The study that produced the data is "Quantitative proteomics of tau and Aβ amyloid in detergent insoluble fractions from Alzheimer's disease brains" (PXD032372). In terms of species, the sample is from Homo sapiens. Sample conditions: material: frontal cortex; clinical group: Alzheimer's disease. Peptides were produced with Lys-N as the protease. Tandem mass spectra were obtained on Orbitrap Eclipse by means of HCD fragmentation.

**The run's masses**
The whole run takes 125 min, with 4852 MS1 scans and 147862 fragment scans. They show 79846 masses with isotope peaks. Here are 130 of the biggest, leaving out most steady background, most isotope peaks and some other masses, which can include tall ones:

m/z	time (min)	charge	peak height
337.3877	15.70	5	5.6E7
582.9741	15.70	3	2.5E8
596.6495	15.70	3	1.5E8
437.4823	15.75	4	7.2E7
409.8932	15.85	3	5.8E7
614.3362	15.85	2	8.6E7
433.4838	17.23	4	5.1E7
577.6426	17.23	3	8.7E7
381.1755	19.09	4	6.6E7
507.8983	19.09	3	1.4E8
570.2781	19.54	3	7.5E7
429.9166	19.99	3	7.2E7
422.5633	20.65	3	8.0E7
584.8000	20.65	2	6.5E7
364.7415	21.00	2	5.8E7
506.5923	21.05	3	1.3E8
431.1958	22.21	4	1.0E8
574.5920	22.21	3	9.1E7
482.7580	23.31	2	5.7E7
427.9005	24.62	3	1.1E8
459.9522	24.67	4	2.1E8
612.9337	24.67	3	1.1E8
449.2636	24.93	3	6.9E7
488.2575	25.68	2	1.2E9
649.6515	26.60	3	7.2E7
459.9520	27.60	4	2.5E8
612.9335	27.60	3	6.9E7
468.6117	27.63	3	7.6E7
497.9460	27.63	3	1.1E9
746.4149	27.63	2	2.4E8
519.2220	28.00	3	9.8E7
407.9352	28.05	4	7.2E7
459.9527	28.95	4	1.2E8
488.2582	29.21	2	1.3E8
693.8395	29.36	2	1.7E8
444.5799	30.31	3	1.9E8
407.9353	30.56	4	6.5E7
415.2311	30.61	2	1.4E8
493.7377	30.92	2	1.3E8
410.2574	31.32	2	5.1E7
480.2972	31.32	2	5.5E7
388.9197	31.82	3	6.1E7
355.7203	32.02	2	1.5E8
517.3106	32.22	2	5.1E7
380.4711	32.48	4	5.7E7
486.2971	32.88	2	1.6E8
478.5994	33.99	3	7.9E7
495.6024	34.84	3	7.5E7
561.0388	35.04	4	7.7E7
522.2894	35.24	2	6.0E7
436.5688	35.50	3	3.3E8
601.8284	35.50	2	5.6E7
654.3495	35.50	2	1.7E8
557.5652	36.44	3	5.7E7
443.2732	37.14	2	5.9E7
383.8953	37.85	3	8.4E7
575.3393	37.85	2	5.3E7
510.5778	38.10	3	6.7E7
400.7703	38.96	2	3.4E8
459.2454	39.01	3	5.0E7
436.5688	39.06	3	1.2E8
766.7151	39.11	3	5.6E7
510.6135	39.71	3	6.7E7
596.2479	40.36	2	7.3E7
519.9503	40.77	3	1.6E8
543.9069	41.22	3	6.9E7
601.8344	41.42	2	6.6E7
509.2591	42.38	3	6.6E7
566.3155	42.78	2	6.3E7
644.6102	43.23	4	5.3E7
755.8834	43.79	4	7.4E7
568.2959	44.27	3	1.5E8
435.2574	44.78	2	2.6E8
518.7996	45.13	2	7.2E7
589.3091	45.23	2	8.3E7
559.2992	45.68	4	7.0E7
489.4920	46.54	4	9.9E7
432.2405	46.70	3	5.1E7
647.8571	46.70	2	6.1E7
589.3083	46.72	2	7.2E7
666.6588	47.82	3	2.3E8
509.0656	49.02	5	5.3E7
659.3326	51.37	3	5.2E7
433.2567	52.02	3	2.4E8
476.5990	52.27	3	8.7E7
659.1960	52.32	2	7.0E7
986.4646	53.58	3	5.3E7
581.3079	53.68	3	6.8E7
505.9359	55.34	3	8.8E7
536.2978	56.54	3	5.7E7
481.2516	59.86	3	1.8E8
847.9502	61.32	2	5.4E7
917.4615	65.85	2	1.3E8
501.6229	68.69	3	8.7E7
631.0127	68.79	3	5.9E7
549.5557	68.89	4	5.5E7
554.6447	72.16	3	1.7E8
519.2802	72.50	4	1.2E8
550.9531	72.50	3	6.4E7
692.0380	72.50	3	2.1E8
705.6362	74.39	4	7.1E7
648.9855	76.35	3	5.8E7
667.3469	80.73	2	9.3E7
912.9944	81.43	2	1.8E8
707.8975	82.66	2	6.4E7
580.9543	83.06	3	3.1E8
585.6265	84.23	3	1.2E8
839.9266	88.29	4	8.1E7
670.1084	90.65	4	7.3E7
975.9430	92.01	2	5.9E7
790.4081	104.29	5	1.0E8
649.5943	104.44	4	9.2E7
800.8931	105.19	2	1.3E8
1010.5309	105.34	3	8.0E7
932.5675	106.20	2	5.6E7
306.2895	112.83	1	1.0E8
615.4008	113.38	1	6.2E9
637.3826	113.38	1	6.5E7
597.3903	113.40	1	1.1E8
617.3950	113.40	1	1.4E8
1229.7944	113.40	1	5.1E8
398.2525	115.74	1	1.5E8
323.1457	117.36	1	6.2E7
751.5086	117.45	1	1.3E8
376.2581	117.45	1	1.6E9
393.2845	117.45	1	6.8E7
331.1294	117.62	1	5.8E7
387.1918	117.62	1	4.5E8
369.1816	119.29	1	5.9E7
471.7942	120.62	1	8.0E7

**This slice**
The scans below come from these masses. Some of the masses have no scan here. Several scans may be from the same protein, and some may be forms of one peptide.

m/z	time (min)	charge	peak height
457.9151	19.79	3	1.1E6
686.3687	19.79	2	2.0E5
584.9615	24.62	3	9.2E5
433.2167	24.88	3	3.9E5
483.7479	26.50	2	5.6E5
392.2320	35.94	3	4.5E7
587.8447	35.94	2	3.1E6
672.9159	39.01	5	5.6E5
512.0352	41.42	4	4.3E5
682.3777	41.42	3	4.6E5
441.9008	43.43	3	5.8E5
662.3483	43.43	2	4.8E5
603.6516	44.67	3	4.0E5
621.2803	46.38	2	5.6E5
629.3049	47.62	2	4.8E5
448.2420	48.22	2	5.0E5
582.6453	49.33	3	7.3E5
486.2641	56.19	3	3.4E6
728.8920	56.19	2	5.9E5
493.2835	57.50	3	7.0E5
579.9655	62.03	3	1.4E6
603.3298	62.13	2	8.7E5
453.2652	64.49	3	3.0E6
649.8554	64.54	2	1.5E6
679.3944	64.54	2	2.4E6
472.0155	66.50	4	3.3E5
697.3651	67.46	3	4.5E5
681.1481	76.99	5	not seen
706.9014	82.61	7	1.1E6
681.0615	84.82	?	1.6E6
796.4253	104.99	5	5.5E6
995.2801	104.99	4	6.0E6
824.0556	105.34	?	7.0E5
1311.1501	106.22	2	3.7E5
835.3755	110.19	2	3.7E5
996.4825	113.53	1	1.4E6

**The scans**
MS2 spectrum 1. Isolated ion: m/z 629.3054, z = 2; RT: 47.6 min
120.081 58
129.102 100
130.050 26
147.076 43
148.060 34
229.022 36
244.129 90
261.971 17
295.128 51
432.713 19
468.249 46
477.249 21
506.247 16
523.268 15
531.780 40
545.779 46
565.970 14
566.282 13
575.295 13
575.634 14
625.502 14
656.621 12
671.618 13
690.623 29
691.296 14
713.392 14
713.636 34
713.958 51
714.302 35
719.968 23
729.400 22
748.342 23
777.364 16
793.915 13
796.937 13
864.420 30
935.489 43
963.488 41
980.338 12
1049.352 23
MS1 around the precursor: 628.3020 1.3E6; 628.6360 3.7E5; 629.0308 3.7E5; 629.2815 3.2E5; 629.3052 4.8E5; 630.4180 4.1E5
Matched peaks: 148.06 is y1 +E, 295.13 is y2 +F, 864.42 is b7, 432.71 is b7++, 963.49 is b8 +V, 130.05 is y1-H2O, 935.49 is a8, 120.08 is imm. F
Peptide: KRNC[+57.0215]FASVFE
Assignment confidence: likely, 80%

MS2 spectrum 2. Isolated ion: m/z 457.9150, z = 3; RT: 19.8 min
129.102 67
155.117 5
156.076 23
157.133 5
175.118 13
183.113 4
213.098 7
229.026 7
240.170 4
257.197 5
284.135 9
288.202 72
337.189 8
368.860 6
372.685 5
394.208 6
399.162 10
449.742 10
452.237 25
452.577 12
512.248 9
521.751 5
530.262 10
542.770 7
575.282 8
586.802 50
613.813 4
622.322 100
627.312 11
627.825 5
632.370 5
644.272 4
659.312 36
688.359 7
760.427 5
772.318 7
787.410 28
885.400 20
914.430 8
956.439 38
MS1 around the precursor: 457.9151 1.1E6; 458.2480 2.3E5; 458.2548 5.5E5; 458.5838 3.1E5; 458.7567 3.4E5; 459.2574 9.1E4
Matched peaks: 175.12 is y1 +R, 288.20 is y2 +L, 337.19 is y5++ +NRD, 530.26 is y8++ +QEE, 586.80 is y9++ +L, 622.32 is y10++ +A, 542.77 is b9++, 914.43 is y7-NH3, 521.75 is y8-NH3++, 613.81 is y10-NH3++, 183.11 is b2-NH3, 452.24 is precursor-NH3+++
Peptide: KALQEENRDLR
Assignment confidence: near certain, 99%

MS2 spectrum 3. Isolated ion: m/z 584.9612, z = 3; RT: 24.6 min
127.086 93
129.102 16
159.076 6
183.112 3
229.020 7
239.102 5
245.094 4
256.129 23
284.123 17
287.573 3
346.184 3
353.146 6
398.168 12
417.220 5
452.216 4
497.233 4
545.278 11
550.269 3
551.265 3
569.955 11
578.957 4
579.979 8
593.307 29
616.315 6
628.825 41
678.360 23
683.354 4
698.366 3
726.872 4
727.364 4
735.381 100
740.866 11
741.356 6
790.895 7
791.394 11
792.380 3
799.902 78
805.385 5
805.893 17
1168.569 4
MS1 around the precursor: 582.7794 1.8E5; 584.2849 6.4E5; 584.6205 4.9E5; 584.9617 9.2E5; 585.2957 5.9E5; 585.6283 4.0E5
Matched peaks: 346.18 is y4, 417.22 is y5 +A, 545.28 is y7 +GA, 616.32 is y8 +A, 593.31 is y14++, 628.83 is y15++ +A, 678.36 is y16++ +V, 735.38 is y17++ +N, 799.90 is y18++ +E, 284.12 is b2 +[+57.0215]-PE, 398.17 is b3 +N, 497.23 is b4 +V, 726.87 is y17-NH3++, 790.90 is y18-H2O++, 791.39 is y18-NH3++, 127.09 is a1, 256.13 is a2, 578.96 is precursor-H2O+++
Peptide: [+57.0215]-PENVAPRSGATAGAAGGRG
Assignment confidence: toss-up, 55%
Also possible: PE[+57.0215]NVAPRSGATAGAAGGRG, long shot, 10%
The fragments leave the site open.

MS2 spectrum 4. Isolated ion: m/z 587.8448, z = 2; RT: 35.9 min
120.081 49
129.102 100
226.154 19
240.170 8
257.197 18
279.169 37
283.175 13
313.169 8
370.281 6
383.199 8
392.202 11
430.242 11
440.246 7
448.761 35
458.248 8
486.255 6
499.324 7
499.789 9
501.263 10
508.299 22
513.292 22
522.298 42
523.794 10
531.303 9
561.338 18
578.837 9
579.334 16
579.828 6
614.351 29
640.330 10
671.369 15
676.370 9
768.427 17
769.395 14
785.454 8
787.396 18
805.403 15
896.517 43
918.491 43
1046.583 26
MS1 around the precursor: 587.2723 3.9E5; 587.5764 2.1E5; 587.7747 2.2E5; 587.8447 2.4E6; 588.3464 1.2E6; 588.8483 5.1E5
Matched peaks: 279.17 is y2 +FL, 561.34 is y5 +GPK, 676.37 is y6 +D, 805.40 is y7 +E, 918.49 is y8 +L, 1046.58 is y9 +K, 523.79 is y9++, 257.20 is b2 +KK, 370.28 is b3 +L, 499.32 is b4 +E, 614.35 is b5 +D, 671.37 is b6 +G, 768.43 is b7 +P, 896.52 is b8 +K, 448.76 is b8++, 522.30 is b9++ +F, 787.40 is y7-H2O, 240.17 is b2-NH3, 440.25 is b8-NH3++, 513.29 is b9-H2O++, 578.84 is precursor-H2O++, 579.33 is precursor-NH3++, 226.15 is PK internal, 283.18 is GPK internal, 430.24 is GPKF internal, 486.26 is KLED internal, 120.08 is imm. F
Peptide: KKLEDGPKFL
Assignment confidence: near certain, 99%

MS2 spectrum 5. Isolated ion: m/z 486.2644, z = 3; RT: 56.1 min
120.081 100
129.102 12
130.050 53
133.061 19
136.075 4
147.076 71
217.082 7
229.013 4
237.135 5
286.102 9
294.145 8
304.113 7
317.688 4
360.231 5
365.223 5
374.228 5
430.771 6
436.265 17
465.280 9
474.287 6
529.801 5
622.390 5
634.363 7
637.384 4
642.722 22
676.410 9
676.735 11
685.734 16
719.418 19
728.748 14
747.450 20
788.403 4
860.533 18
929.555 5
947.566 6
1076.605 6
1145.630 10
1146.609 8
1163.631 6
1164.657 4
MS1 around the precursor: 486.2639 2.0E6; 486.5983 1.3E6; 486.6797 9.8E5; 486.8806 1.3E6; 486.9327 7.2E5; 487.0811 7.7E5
Matched peaks: 147.08 is y1 +Q, 294.15 is y2 +F, 436.27 is b4, 634.36 is b6 +PT, 317.69 is b6++, 747.45 is b7 +I, 374.23 is b7++, 860.53 is b8 +I, 430.77 is b8++, 947.57 is b9 +S, 474.29 is b9++, 1076.61 is b10 +E, 1163.63 is b11 +S, 130.05 is y1-NH3, 365.22 is b7-H2O++, 929.56 is b9-H2O, 465.28 is b9-H2O++, 529.80 is b10-H2O++, 1145.63 is b11-H2O, 1146.61 is b11-NH3, 217.08 is SE internal, 286.10 is SES-H2O internal, 304.11 is SES internal, 120.08 is imm. F
Peptide: KGIHPTIISESFQ
Assignment confidence: near certain, 99%

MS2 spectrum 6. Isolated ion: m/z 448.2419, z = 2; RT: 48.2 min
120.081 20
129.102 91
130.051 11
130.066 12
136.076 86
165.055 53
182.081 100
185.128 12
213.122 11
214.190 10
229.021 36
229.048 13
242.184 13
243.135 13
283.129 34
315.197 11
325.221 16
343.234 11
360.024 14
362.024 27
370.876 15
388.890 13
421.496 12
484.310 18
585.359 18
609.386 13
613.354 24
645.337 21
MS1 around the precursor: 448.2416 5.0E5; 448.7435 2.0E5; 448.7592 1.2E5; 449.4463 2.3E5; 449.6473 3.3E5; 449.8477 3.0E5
Matched peaks: 182.08 is y1 +Y, 283.13 is y2 +T, 242.18 is b2 +KI, 484.31 is b4 +EL, 613.35 is b5 +E, 214.19 is a2, 343.23 is a3, 585.36 is a5, 243.14 is IE internal, 136.08 is imm. Y
Peptide: KIELETY
Assignment confidence: likely, 80%

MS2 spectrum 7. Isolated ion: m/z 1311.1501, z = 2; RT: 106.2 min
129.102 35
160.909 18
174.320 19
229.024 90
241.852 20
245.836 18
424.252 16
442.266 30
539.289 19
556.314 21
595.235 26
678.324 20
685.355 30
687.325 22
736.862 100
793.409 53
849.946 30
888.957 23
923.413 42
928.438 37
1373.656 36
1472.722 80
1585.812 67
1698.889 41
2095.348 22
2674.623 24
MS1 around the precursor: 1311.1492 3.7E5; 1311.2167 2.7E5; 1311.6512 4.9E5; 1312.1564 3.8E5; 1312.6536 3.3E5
Matched peaks: 595.24 is y5, 923.41 is y9, 556.31 is b5, 685.36 is b6 +E, 928.44 is b9 +AGD, 1373.66 is b14, 687.33 is b14++, 1472.72 is b15 +V, 736.86 is b15++, 1585.81 is b16 +I, 793.41 is b16++, 1698.89 is b17 +I, 849.95 is b17++, 539.29 is b5-NH3, 678.32 is b14-H2O++
Peptide: KAQDIEAGDGTTSVVIIAGSLLDSC[+57.0215]T
Assignment confidence: very likely, 90%

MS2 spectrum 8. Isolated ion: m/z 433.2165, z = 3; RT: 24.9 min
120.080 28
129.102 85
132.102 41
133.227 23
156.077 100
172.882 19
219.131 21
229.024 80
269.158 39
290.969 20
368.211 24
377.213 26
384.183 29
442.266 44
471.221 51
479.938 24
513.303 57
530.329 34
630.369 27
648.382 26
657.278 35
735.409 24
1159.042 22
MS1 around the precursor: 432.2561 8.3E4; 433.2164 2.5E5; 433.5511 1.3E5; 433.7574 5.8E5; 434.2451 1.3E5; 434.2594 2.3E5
Matched peaks: 156.08 is y1 +H, 269.16 is y2 +L, 384.18 is y3 +D, 471.22 is y4 +S, 657.28 is y6 +GE, 442.27 is b4, 513.30 is b5 +A
Peptide: KELAAQGESDLH
Assignment confidence: near certain, 99%

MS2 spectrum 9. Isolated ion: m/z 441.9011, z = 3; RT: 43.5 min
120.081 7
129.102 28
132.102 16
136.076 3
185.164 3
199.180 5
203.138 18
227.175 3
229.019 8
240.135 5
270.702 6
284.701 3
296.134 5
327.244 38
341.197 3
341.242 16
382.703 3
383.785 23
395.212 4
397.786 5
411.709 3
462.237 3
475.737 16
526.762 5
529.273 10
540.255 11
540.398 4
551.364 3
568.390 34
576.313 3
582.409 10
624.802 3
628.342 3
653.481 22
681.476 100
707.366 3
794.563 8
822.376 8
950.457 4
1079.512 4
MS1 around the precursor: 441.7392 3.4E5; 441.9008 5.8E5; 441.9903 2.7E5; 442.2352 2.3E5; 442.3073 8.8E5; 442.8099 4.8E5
Matched peaks: 132.10 is y1 +L, 707.37 is b6, 382.70 is b7++ +G, 950.46 is b9 +AD, 475.74 is b9++, 1079.51 is b10 +E, 540.26 is b10++, 227.18 is y2-H2O, 240.14 is b2-H2O
Peptide: KELQAHGADELL
Assignment confidence: very likely, 90%

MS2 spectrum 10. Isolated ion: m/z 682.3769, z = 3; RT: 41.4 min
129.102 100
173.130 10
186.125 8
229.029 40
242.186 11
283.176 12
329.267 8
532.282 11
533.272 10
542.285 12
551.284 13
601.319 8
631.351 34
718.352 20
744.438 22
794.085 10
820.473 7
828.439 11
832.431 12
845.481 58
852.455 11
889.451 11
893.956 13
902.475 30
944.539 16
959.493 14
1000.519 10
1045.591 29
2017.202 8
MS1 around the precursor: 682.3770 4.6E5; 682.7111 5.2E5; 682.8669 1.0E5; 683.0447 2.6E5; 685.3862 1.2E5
Matched peaks: 532.28 is y5, 631.35 is y6 +V, 744.44 is y7 +I, 845.48 is y8 +T, 944.54 is y9 +V, 1045.59 is y10 +T, 902.48 is y18++, 242.19 is b2 +KI, 718.35 is b7, 1000.52 is b10 +PGK, 551.28 is b11++ +T, 893.96 is y18-NH3++, 186.13 is GK internal, 283.18 is PGK internal
Peptide: KITGC[+57.0215]ASPGKTVTIVVRGSN
Assignment confidence: very likely, 90%

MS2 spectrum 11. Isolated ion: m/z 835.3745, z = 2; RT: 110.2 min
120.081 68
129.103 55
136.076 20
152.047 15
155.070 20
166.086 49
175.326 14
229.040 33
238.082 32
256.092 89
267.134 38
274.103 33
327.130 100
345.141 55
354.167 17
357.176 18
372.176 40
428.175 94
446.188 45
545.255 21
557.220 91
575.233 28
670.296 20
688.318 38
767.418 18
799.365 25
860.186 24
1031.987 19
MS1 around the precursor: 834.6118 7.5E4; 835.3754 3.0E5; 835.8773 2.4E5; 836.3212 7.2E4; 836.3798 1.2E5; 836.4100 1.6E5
Matched peaks: 166.09 is y1 +F, 267.13 is y2 +T, 274.10 is b3 +[+42.0106]-GSS, 345.14 is b4 +A, 446.19 is b5 +T, 575.23 is b6 +E, 688.32 is b7 +I, 256.09 is b3-H2O, 327.13 is b4-H2O, 428.18 is b5-H2O, 557.22 is b6-H2O, 354.17 is EIE-H2O internal, 357.18 is LEN internal, 372.18 is EIE internal, 120.08 is imm. F
Peptide: [+42.0106]-GSSATEIEELENTTF
Assignment confidence: near certain, 99%

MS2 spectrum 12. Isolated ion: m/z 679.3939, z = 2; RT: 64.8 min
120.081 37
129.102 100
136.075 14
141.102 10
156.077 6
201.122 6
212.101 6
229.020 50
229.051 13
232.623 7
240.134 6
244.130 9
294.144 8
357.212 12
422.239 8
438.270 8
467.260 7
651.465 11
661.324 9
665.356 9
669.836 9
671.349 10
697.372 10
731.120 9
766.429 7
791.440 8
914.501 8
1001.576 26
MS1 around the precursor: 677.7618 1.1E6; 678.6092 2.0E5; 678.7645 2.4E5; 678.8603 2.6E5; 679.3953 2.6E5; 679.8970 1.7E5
Matched peaks: 294.14 is y2 +FQ, 422.24 is y3 +K, 791.44 is y7, 1001.58 is y9 +PL, 244.13 is b2 +KD, 357.21 is b3 +L, 467.26 is PLAQG internal, 120.08 is imm. F
Peptide: KDLPLAQGIKFQ
Assignment confidence: very likely, 90%

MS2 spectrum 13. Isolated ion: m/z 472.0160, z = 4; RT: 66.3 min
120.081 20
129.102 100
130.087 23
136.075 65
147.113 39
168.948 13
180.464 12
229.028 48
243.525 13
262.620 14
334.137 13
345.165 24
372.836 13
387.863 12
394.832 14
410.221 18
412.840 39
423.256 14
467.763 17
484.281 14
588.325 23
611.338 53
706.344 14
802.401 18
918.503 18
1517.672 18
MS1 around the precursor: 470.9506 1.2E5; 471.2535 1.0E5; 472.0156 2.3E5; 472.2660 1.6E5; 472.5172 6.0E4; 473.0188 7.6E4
Matched peaks: 147.11 is y1 +K, 423.26 is y3 +YI, 611.34 is y5 +ST, 484.28 is y8++ +KEV, 706.34 is b5, 410.22 is b6++ +I, 918.50 is b7 +V, 588.33 is b9++ +KE, 129.10 is y1-H2O, 130.09 is y1-NH3, 345.17 is b5-NH3++, 802.40 is b6-NH3, 467.76 is precursor-NH3++++, 136.08 is imm. Y
Peptide: KRYEEIVKEVSTYIK
Assignment confidence: near certain, 99%

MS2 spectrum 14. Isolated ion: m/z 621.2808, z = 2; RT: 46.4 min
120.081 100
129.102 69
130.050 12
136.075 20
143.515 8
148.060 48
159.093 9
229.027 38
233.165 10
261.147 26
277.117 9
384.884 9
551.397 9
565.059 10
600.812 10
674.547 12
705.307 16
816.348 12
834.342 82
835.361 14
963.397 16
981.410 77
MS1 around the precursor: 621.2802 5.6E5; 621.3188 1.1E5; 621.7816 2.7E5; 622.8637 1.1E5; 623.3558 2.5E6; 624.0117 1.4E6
Matched peaks: 148.06 is y1 +E, 261.15 is y2 +L, 705.31 is b7, 834.34 is b8 +E, 981.41 is b9 +F, 130.05 is y1-H2O, 816.35 is b8-H2O, 963.40 is b9-H2O, 277.12 is EF internal, 120.08 is imm. F
Peptide: KEDSSSAEFLE
Assignment confidence: very likely, 90%

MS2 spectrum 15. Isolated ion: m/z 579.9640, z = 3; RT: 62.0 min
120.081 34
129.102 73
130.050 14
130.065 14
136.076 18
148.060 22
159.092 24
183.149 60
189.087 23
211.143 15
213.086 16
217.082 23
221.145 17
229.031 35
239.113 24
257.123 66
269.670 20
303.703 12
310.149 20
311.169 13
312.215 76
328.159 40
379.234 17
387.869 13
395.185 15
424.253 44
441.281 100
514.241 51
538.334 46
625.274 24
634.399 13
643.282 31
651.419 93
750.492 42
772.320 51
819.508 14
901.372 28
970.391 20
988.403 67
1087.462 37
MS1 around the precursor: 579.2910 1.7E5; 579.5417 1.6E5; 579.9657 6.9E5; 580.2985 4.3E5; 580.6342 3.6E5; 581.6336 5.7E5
Matched peaks: 257.12 is y2 +HT, 328.16 is y3 +A, 514.24 is y4 +W, 643.28 is y5 +E, 772.32 is y6 +E, 901.37 is y7 +E, 988.40 is y8 +S, 1087.46 is y9 +V, 441.28 is b4, 221.15 is b4++, 538.33 is b5 +P, 269.67 is b5++, 651.42 is b6 +I, 750.49 is b7 +V, 239.11 is y2-H2O, 310.15 is y3-H2O, 625.27 is y5-H2O, 970.39 is y8-H2O, 424.25 is b4-NH3, 634.40 is b6-NH3, 819.51 is b8-H2O, 183.15 is PI-CO internal, 189.09 is SE-CO internal, 211.14 is PI internal, 217.08 is SE internal, 395.19 is WAH internal, 159.09 is imm. W
Peptide: KALQPIVSEEEWAHT
Assignment confidence: near certain, 99%

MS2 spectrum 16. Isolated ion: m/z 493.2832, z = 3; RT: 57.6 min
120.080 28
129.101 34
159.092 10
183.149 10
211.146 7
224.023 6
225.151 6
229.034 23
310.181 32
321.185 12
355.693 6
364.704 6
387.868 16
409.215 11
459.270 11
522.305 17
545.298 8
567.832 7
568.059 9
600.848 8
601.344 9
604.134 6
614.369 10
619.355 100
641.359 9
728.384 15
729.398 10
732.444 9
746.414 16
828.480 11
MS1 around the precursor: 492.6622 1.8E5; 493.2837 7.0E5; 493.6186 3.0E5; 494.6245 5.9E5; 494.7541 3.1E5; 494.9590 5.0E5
Matched peaks: 409.22 is y3 +FRS, 522.31 is y4 +L, 619.36 is y5 +P, 310.18 is y5++, 732.44 is y6 +L, 746.41 is b7, 601.34 is y5-H2O, 211.15 is b2-NH3, 641.36 is b6-H2O, 321.19 is b6-H2O++, 728.38 is b7-H2O, 364.70 is b7-H2O++, 120.08 is imm. F
Peptide: KVTTQTSLPLFRS
Assignment confidence: very likely, 90%

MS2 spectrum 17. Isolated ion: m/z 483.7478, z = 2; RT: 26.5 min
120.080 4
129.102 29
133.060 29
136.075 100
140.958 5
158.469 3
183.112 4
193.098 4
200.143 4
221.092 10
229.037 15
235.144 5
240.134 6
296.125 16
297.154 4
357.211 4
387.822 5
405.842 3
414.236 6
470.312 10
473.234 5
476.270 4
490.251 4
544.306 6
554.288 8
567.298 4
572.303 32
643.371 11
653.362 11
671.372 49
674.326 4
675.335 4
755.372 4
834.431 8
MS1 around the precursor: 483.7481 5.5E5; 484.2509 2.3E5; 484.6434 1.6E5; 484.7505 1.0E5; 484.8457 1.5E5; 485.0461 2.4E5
Matched peaks: 133.06 is y2 +GG, 296.13 is y3 +Y, 473.23 is b5, 572.30 is b6 +V, 671.37 is b7 +V, 834.43 is b8 +Y, 240.13 is b2-H2O, 297.15 is b3-H2O, 554.29 is b6-H2O, 653.36 is b7-H2O, 544.31 is a6, 643.37 is a7, 193.10 is YG-CO internal, 221.09 is YG internal, 357.21 is GTVV internal, 136.08 is imm. Y
Peptide: KEGGTVVYGG
Assignment confidence: very likely, 90%

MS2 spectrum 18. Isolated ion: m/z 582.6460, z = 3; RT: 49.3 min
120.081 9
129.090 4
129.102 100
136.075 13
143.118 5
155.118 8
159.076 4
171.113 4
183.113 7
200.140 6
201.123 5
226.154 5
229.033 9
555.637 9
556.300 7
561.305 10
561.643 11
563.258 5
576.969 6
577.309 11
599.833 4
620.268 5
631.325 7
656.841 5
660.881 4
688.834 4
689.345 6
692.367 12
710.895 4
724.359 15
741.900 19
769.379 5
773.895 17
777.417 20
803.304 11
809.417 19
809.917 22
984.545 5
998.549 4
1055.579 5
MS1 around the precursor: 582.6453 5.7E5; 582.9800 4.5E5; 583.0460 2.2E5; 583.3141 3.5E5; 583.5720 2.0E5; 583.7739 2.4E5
Matched peaks: 563.26 is y5, 620.27 is y6 +G, 631.33 is y12++, 688.83 is y13++ +D, 724.36 is y14++ +A, 773.90 is y15++ +V, 809.42 is y16++ +A, 200.14 is b2 +KA, 556.30 is b6, 656.84 is y13-CH4SO++, 741.90 is y15-CH4SO++, 777.42 is y16-CH4SO++, 183.11 is b2-NH3, 576.97 is precursor-NH3+++, 809.92 is y16++ isotope
Peptide: KAVADAIRTSLGPKGM[+15.9949]D
Assignment confidence: near certain, 99%

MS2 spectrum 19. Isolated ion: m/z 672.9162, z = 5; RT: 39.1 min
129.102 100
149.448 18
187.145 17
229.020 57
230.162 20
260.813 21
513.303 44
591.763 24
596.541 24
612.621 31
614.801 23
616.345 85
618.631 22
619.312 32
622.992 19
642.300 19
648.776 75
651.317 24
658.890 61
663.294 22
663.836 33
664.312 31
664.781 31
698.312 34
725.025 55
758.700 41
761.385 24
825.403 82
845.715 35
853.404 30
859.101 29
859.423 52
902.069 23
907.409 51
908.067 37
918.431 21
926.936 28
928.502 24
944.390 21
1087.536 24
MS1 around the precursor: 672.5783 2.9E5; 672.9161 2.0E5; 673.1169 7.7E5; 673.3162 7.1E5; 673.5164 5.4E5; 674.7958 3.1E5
Matched peaks: 648.78 is y11++, 698.31 is y12++ +V, 907.41 is y24+++, 513.30 is b5, 761.39 is b14++, 926.94 is b17++ +SED, 918.43 is b17-NH3++
Peptide: KELAAQGESDLHKNSEDLVNAEEKHDETHS
Assignment confidence: toss-up, 60%

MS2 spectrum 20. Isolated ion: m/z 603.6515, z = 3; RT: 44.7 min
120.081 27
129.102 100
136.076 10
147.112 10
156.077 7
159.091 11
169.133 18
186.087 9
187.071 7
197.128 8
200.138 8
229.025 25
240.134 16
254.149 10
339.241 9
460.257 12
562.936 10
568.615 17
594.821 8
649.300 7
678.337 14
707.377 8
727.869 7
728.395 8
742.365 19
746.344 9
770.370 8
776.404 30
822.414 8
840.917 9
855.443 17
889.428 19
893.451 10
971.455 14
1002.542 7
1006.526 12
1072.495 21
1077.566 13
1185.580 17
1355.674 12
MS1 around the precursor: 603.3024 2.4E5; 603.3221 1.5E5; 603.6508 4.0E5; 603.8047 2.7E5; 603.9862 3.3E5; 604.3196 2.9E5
Matched peaks: 770.37 is y6, 971.46 is y8 +SN, 1072.50 is y9 +T, 1185.58 is y10 +L, 1355.67 is y12 +GI, 678.34 is y12++, 727.87 is y13++ +V, 776.40 is y14++ +P, 840.92 is y15++ +E, 240.13 is b2-H2O, 254.15 is PVG internal, 159.09 is imm. W
Peptide: KEPVGILTSNHRNSWA
Assignment confidence: near certain, 99%

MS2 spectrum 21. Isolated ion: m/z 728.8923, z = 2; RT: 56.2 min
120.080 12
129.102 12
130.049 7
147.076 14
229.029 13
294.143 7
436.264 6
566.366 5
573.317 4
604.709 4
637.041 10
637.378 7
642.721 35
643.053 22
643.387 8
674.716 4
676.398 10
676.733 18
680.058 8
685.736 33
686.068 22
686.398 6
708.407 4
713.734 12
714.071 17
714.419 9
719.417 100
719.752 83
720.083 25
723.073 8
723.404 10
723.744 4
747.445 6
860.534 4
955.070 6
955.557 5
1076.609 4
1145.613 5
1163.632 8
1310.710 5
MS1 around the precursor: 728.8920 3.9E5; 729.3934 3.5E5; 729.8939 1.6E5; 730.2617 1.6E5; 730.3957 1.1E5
The same neutral mass as scan 5, in a different charge state and at about the same time. The peaks in common include that scan's b4, b7, b8, b10, b11, y1 and y2.
Matched peaks: 147.08 is y1 +Q, 294.14 is y2 +F, 436.26 is b4, 747.45 is b7 +PTI, 860.53 is b8 +I, 1076.61 is b10 +SE, 1163.63 is b11 +S, 1310.71 is b12 +F, 130.05 is y1-NH3, 1145.61 is b11-H2O, 573.32 is b11-H2O++, 120.08 is imm. F
Peptide: KGIHPTIISESFQ
Assignment confidence: very likely, 90%

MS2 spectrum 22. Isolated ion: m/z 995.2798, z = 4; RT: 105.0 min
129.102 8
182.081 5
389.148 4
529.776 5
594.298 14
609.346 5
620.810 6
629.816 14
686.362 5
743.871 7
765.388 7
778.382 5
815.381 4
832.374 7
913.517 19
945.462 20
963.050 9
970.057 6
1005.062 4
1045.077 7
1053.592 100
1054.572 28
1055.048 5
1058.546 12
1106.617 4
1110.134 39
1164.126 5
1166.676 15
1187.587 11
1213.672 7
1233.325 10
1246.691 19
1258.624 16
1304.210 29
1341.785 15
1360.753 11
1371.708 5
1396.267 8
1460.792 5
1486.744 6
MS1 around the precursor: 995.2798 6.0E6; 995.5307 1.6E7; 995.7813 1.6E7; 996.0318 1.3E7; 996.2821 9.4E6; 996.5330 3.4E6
Matched peaks: 182.08 is y1 +Y, 1341.79 is y11, 1005.06 is y17++, 1053.59 is y18++ +P, 1110.13 is y19++ +L, 1166.68 is y20++ +I, 1246.69 is y21++ +C[+57.0215], 1304.21 is y22++ +D, 1360.75 is y23++ +L, 1396.27 is y24++ +A, 1460.79 is y25++ +E, 832.37 is b9, 945.46 is b10 +L, 1058.55 is b11 +L, 529.78 is b11++, 1187.59 is b12 +E, 594.30 is b12++, 1258.62 is b13 +A, 629.82 is b13++, 1371.71 is b14 +L, 686.36 is b14++, 1486.74 is b15 +D, 743.87 is b15++, 1233.33 is b34+++, 1045.08 is y18-NH3++, 620.81 is b13-H2O++, 815.38 is b16-NH3++, 389.15 is LDC[+57.0215] internal
Peptide: KDGNASGTTLLEALDC[+57.0215]ILPPTRPTDKPLRLPLQDVY
Assignment confidence: very likely, 90%

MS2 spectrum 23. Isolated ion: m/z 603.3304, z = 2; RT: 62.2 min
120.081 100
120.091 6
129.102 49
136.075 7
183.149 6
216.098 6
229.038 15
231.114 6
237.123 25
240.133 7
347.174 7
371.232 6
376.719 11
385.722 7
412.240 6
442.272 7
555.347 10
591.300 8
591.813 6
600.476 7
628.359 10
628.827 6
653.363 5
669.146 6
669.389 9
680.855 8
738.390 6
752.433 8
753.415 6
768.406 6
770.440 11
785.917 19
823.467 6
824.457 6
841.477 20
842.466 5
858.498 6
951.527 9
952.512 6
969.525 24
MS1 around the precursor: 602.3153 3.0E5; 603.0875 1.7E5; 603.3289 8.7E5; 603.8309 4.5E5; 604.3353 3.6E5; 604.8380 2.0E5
Matched peaks: 237.12 is y2 +FA, 371.23 is b3 +KEL, 442.27 is b4 +A, 555.35 is b5 +L, 669.39 is b6 +N, 770.44 is b7 +T, 385.72 is b7++, 841.48 is b8 +A, 969.53 is b9 +Q, 347.17 is y3-H2O, 240.13 is b2-H2O, 752.43 is b7-H2O, 753.42 is b7-NH3, 376.72 is b7-H2O++, 823.47 is b8-H2O, 824.46 is b8-NH3, 412.24 is b8-H2O++, 951.53 is b9-H2O, 952.51 is b9-NH3, 216.10 is NT internal, 120.08 is imm. F
Peptide: KELALNTAQFA
Assignment confidence: near certain, 99%

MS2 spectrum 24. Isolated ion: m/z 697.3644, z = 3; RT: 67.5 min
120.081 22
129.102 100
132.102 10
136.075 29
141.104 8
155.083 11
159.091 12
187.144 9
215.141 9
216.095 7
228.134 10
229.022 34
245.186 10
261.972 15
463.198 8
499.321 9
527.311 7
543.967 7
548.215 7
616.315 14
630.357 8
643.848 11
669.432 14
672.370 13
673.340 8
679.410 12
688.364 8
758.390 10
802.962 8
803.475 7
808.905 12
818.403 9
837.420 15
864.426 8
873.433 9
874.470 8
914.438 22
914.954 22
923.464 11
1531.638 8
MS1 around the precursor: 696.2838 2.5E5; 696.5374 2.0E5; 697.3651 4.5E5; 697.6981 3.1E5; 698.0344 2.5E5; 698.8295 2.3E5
Matched peaks: 132.10 is y1 +L, 245.19 is y2 +I, 616.32 is b5, 673.34 is b6 +G, 643.85 is b12++, 808.91 is b15++ +TND, 837.42 is b16++ +G, 923.46 is b18++ +AT, 864.43 is b17-NH3++, 914.95 is b18-NH3++
Peptide: KMIQDGKGDVTITNDGATIL
Assignment confidence: very likely, 90%

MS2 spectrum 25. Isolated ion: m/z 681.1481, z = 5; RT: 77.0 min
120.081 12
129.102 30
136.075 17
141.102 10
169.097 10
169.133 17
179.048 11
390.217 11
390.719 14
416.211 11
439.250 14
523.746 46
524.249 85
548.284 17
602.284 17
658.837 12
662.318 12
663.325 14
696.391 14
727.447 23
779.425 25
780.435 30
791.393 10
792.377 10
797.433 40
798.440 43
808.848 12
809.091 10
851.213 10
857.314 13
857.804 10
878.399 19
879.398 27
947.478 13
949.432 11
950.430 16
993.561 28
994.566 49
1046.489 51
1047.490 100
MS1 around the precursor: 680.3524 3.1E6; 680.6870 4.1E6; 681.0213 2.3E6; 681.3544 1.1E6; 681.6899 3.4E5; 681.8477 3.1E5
Matched peaks: -
Peptide: not identified
Several fragments fit a peptide of similar m/z: KEDPLLTPVPASENPFRE, 3+, precursor 680.35. Ions: 548.28 is y4, 696.39 is b6, 878.40 is y7, 949.43 is y8, 993.56 is b9, 1046.49 is y9

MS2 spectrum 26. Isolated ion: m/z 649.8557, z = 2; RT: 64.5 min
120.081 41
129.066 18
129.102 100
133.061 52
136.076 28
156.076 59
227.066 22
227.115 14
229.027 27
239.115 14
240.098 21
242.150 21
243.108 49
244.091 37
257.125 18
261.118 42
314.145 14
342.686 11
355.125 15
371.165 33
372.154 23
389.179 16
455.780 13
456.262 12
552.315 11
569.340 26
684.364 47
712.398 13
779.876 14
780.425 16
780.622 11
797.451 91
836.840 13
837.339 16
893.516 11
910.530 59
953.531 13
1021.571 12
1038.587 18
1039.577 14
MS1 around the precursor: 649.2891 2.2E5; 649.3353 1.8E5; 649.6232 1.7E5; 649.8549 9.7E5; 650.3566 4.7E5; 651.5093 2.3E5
Matched peaks: 133.06 is y1 +N, 261.12 is y2 +Q, 389.18 is y3 +Q, 569.34 is b5, 684.36 is b6 +D, 342.69 is b6++, 797.45 is b7 +I, 910.53 is b8 +I, 1038.59 is b9 +Q, 243.11 is y2-H2O, 244.09 is y2-NH3, 371.17 is y3-H2O, 372.15 is y3-NH3, 552.32 is b5-NH3, 780.43 is b7-NH3, 893.52 is b8-NH3, 1021.57 is b9-NH3, 242.15 is IQ internal, 257.13 is QQ internal
Peptide: KNNLVDIIQQN
Assignment confidence: near certain, 99%

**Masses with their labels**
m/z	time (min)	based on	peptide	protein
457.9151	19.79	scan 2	KALQEENRDLR	CCDC6
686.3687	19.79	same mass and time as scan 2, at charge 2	KALQEENRDLR	CCDC6
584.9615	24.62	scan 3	[+57.0215]-PENVAPRSGATAGAAGGRG (uncertain)	CCT4, if the peptide is right
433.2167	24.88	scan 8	KELAAQGESDLH	PDE1A
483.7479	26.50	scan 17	KEGGTVVYGG	ALDH7A1
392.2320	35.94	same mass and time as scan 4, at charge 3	KKLEDGPKFL	EEF1A1 (or a close relative)
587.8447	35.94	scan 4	KKLEDGPKFL	EEF1A1 (or a close relative)
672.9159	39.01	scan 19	KELAAQGESDLHKNSEDLVNAEEKHDETHS (uncertain)	PDE1A, if the peptide is right
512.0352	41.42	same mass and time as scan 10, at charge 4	KITGC[+57.0215]ASPGKTVTIVVRGSN	CCT4
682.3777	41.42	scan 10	KITGC[+57.0215]ASPGKTVTIVVRGSN	CCT4
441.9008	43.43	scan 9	KELQAHGADELL	ARPC2
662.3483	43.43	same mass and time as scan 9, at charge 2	KELQAHGADELL	ARPC2
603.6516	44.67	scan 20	KEPVGILTSNHRNSWA	CRAT
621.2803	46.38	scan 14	KEDSSSAEFLE	SNX1
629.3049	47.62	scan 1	KRNC[+57.0215]FASVFE (uncertain)	ARPC2, if the peptide is right
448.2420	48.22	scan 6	KIELETY (uncertain)	CCDC6, if the peptide is right
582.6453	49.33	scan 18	KAVADAIRTSLGPKGM[+15.9949]D	CCT4
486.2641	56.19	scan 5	KGIHPTIISESFQ	CCT4
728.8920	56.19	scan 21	KGIHPTIISESFQ	CCT4
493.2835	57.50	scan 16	KVTTQTSLPLFRS	SNX1
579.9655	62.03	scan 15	KALQPIVSEEEWAHT	CRAT
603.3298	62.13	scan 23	KELALNTAQFA	SNX1
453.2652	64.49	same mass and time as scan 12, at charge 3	KDLPLAQGIKFQ	ALDH7A1
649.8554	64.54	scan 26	KNNLVDIIQQN	PDE1A (or a close relative)
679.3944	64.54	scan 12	KDLPLAQGIKFQ	ALDH7A1
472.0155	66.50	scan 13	KRYEEIVKEVSTYIK	EEF1A1 (or a close relative)
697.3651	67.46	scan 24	KMIQDGKGDVTITNDGATIL	CCT4
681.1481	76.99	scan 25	not assigned	-
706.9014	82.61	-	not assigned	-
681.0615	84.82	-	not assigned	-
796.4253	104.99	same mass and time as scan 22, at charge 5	KDGNASGTTLLEALDC[+57.0215]ILPPTRPTDKPLRLPLQDVY	EEF1A1 (or a close relative)
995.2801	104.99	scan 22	KDGNASGTTLLEALDC[+57.0215]ILPPTRPTDKPLRLPLQDVY	EEF1A1 (or a close relative)
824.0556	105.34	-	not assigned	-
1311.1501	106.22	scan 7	KAQDIEAGDGTTSVVIIAGSLLDSC[+57.0215]T	CCT4
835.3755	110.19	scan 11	[+42.0106]-GSSATEIEELENTTF	PDE1A (or a close relative)
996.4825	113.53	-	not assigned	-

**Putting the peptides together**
- Scans 4, 13 and 22: 3 peptides of Elongation factor 1-alpha 1 (EEF1A1, P68104). These scans cover residues 165-179, 219-254 and 385-394 of its 462 residues. Each could also come from a close relative.
- Scans 5, 7, 10, 18, 21 and 24: 5 peptides of T-complex protein 1 subunit delta (CCT4, P50991). These scans cover residues 42-78, 96-121, 126-138 and 375-394 of its 539 residues. Scan 3 may belong here too.
- Scans 8, 11 and 26: 3 peptides of Isoform 4 of Dual specificity calcium/calmodulin-dependent 3',5'-cyclic nucleotide phosphodiesterase 1A (PDE1A, P54750-4). These scans cover residues 2-16, 501-511 and 516-527 of its 545 residues. 2 of the peptides could also come from a close relative. Scan 19 may belong here too.
- Scans 12 and 17: 2 peptides of Alpha-aminoadipic semialdehyde dehydrogenase (ALDH7A1, P49419). These scans cover residues 390-399 and 528-539 of its 539 residues.
- Scans 14, 16 and 23: 3 peptides of Sorting nexin-1 (SNX1, Q13596). These scans cover residues 166-178, 226-236 and 338-348 of its 522 residues.
- Scans 15 and 20: 2 peptides of Carnitine O-acetyltransferase (CRAT, P43155). These scans cover residues 52-66 and 245-260 of its 626 residues.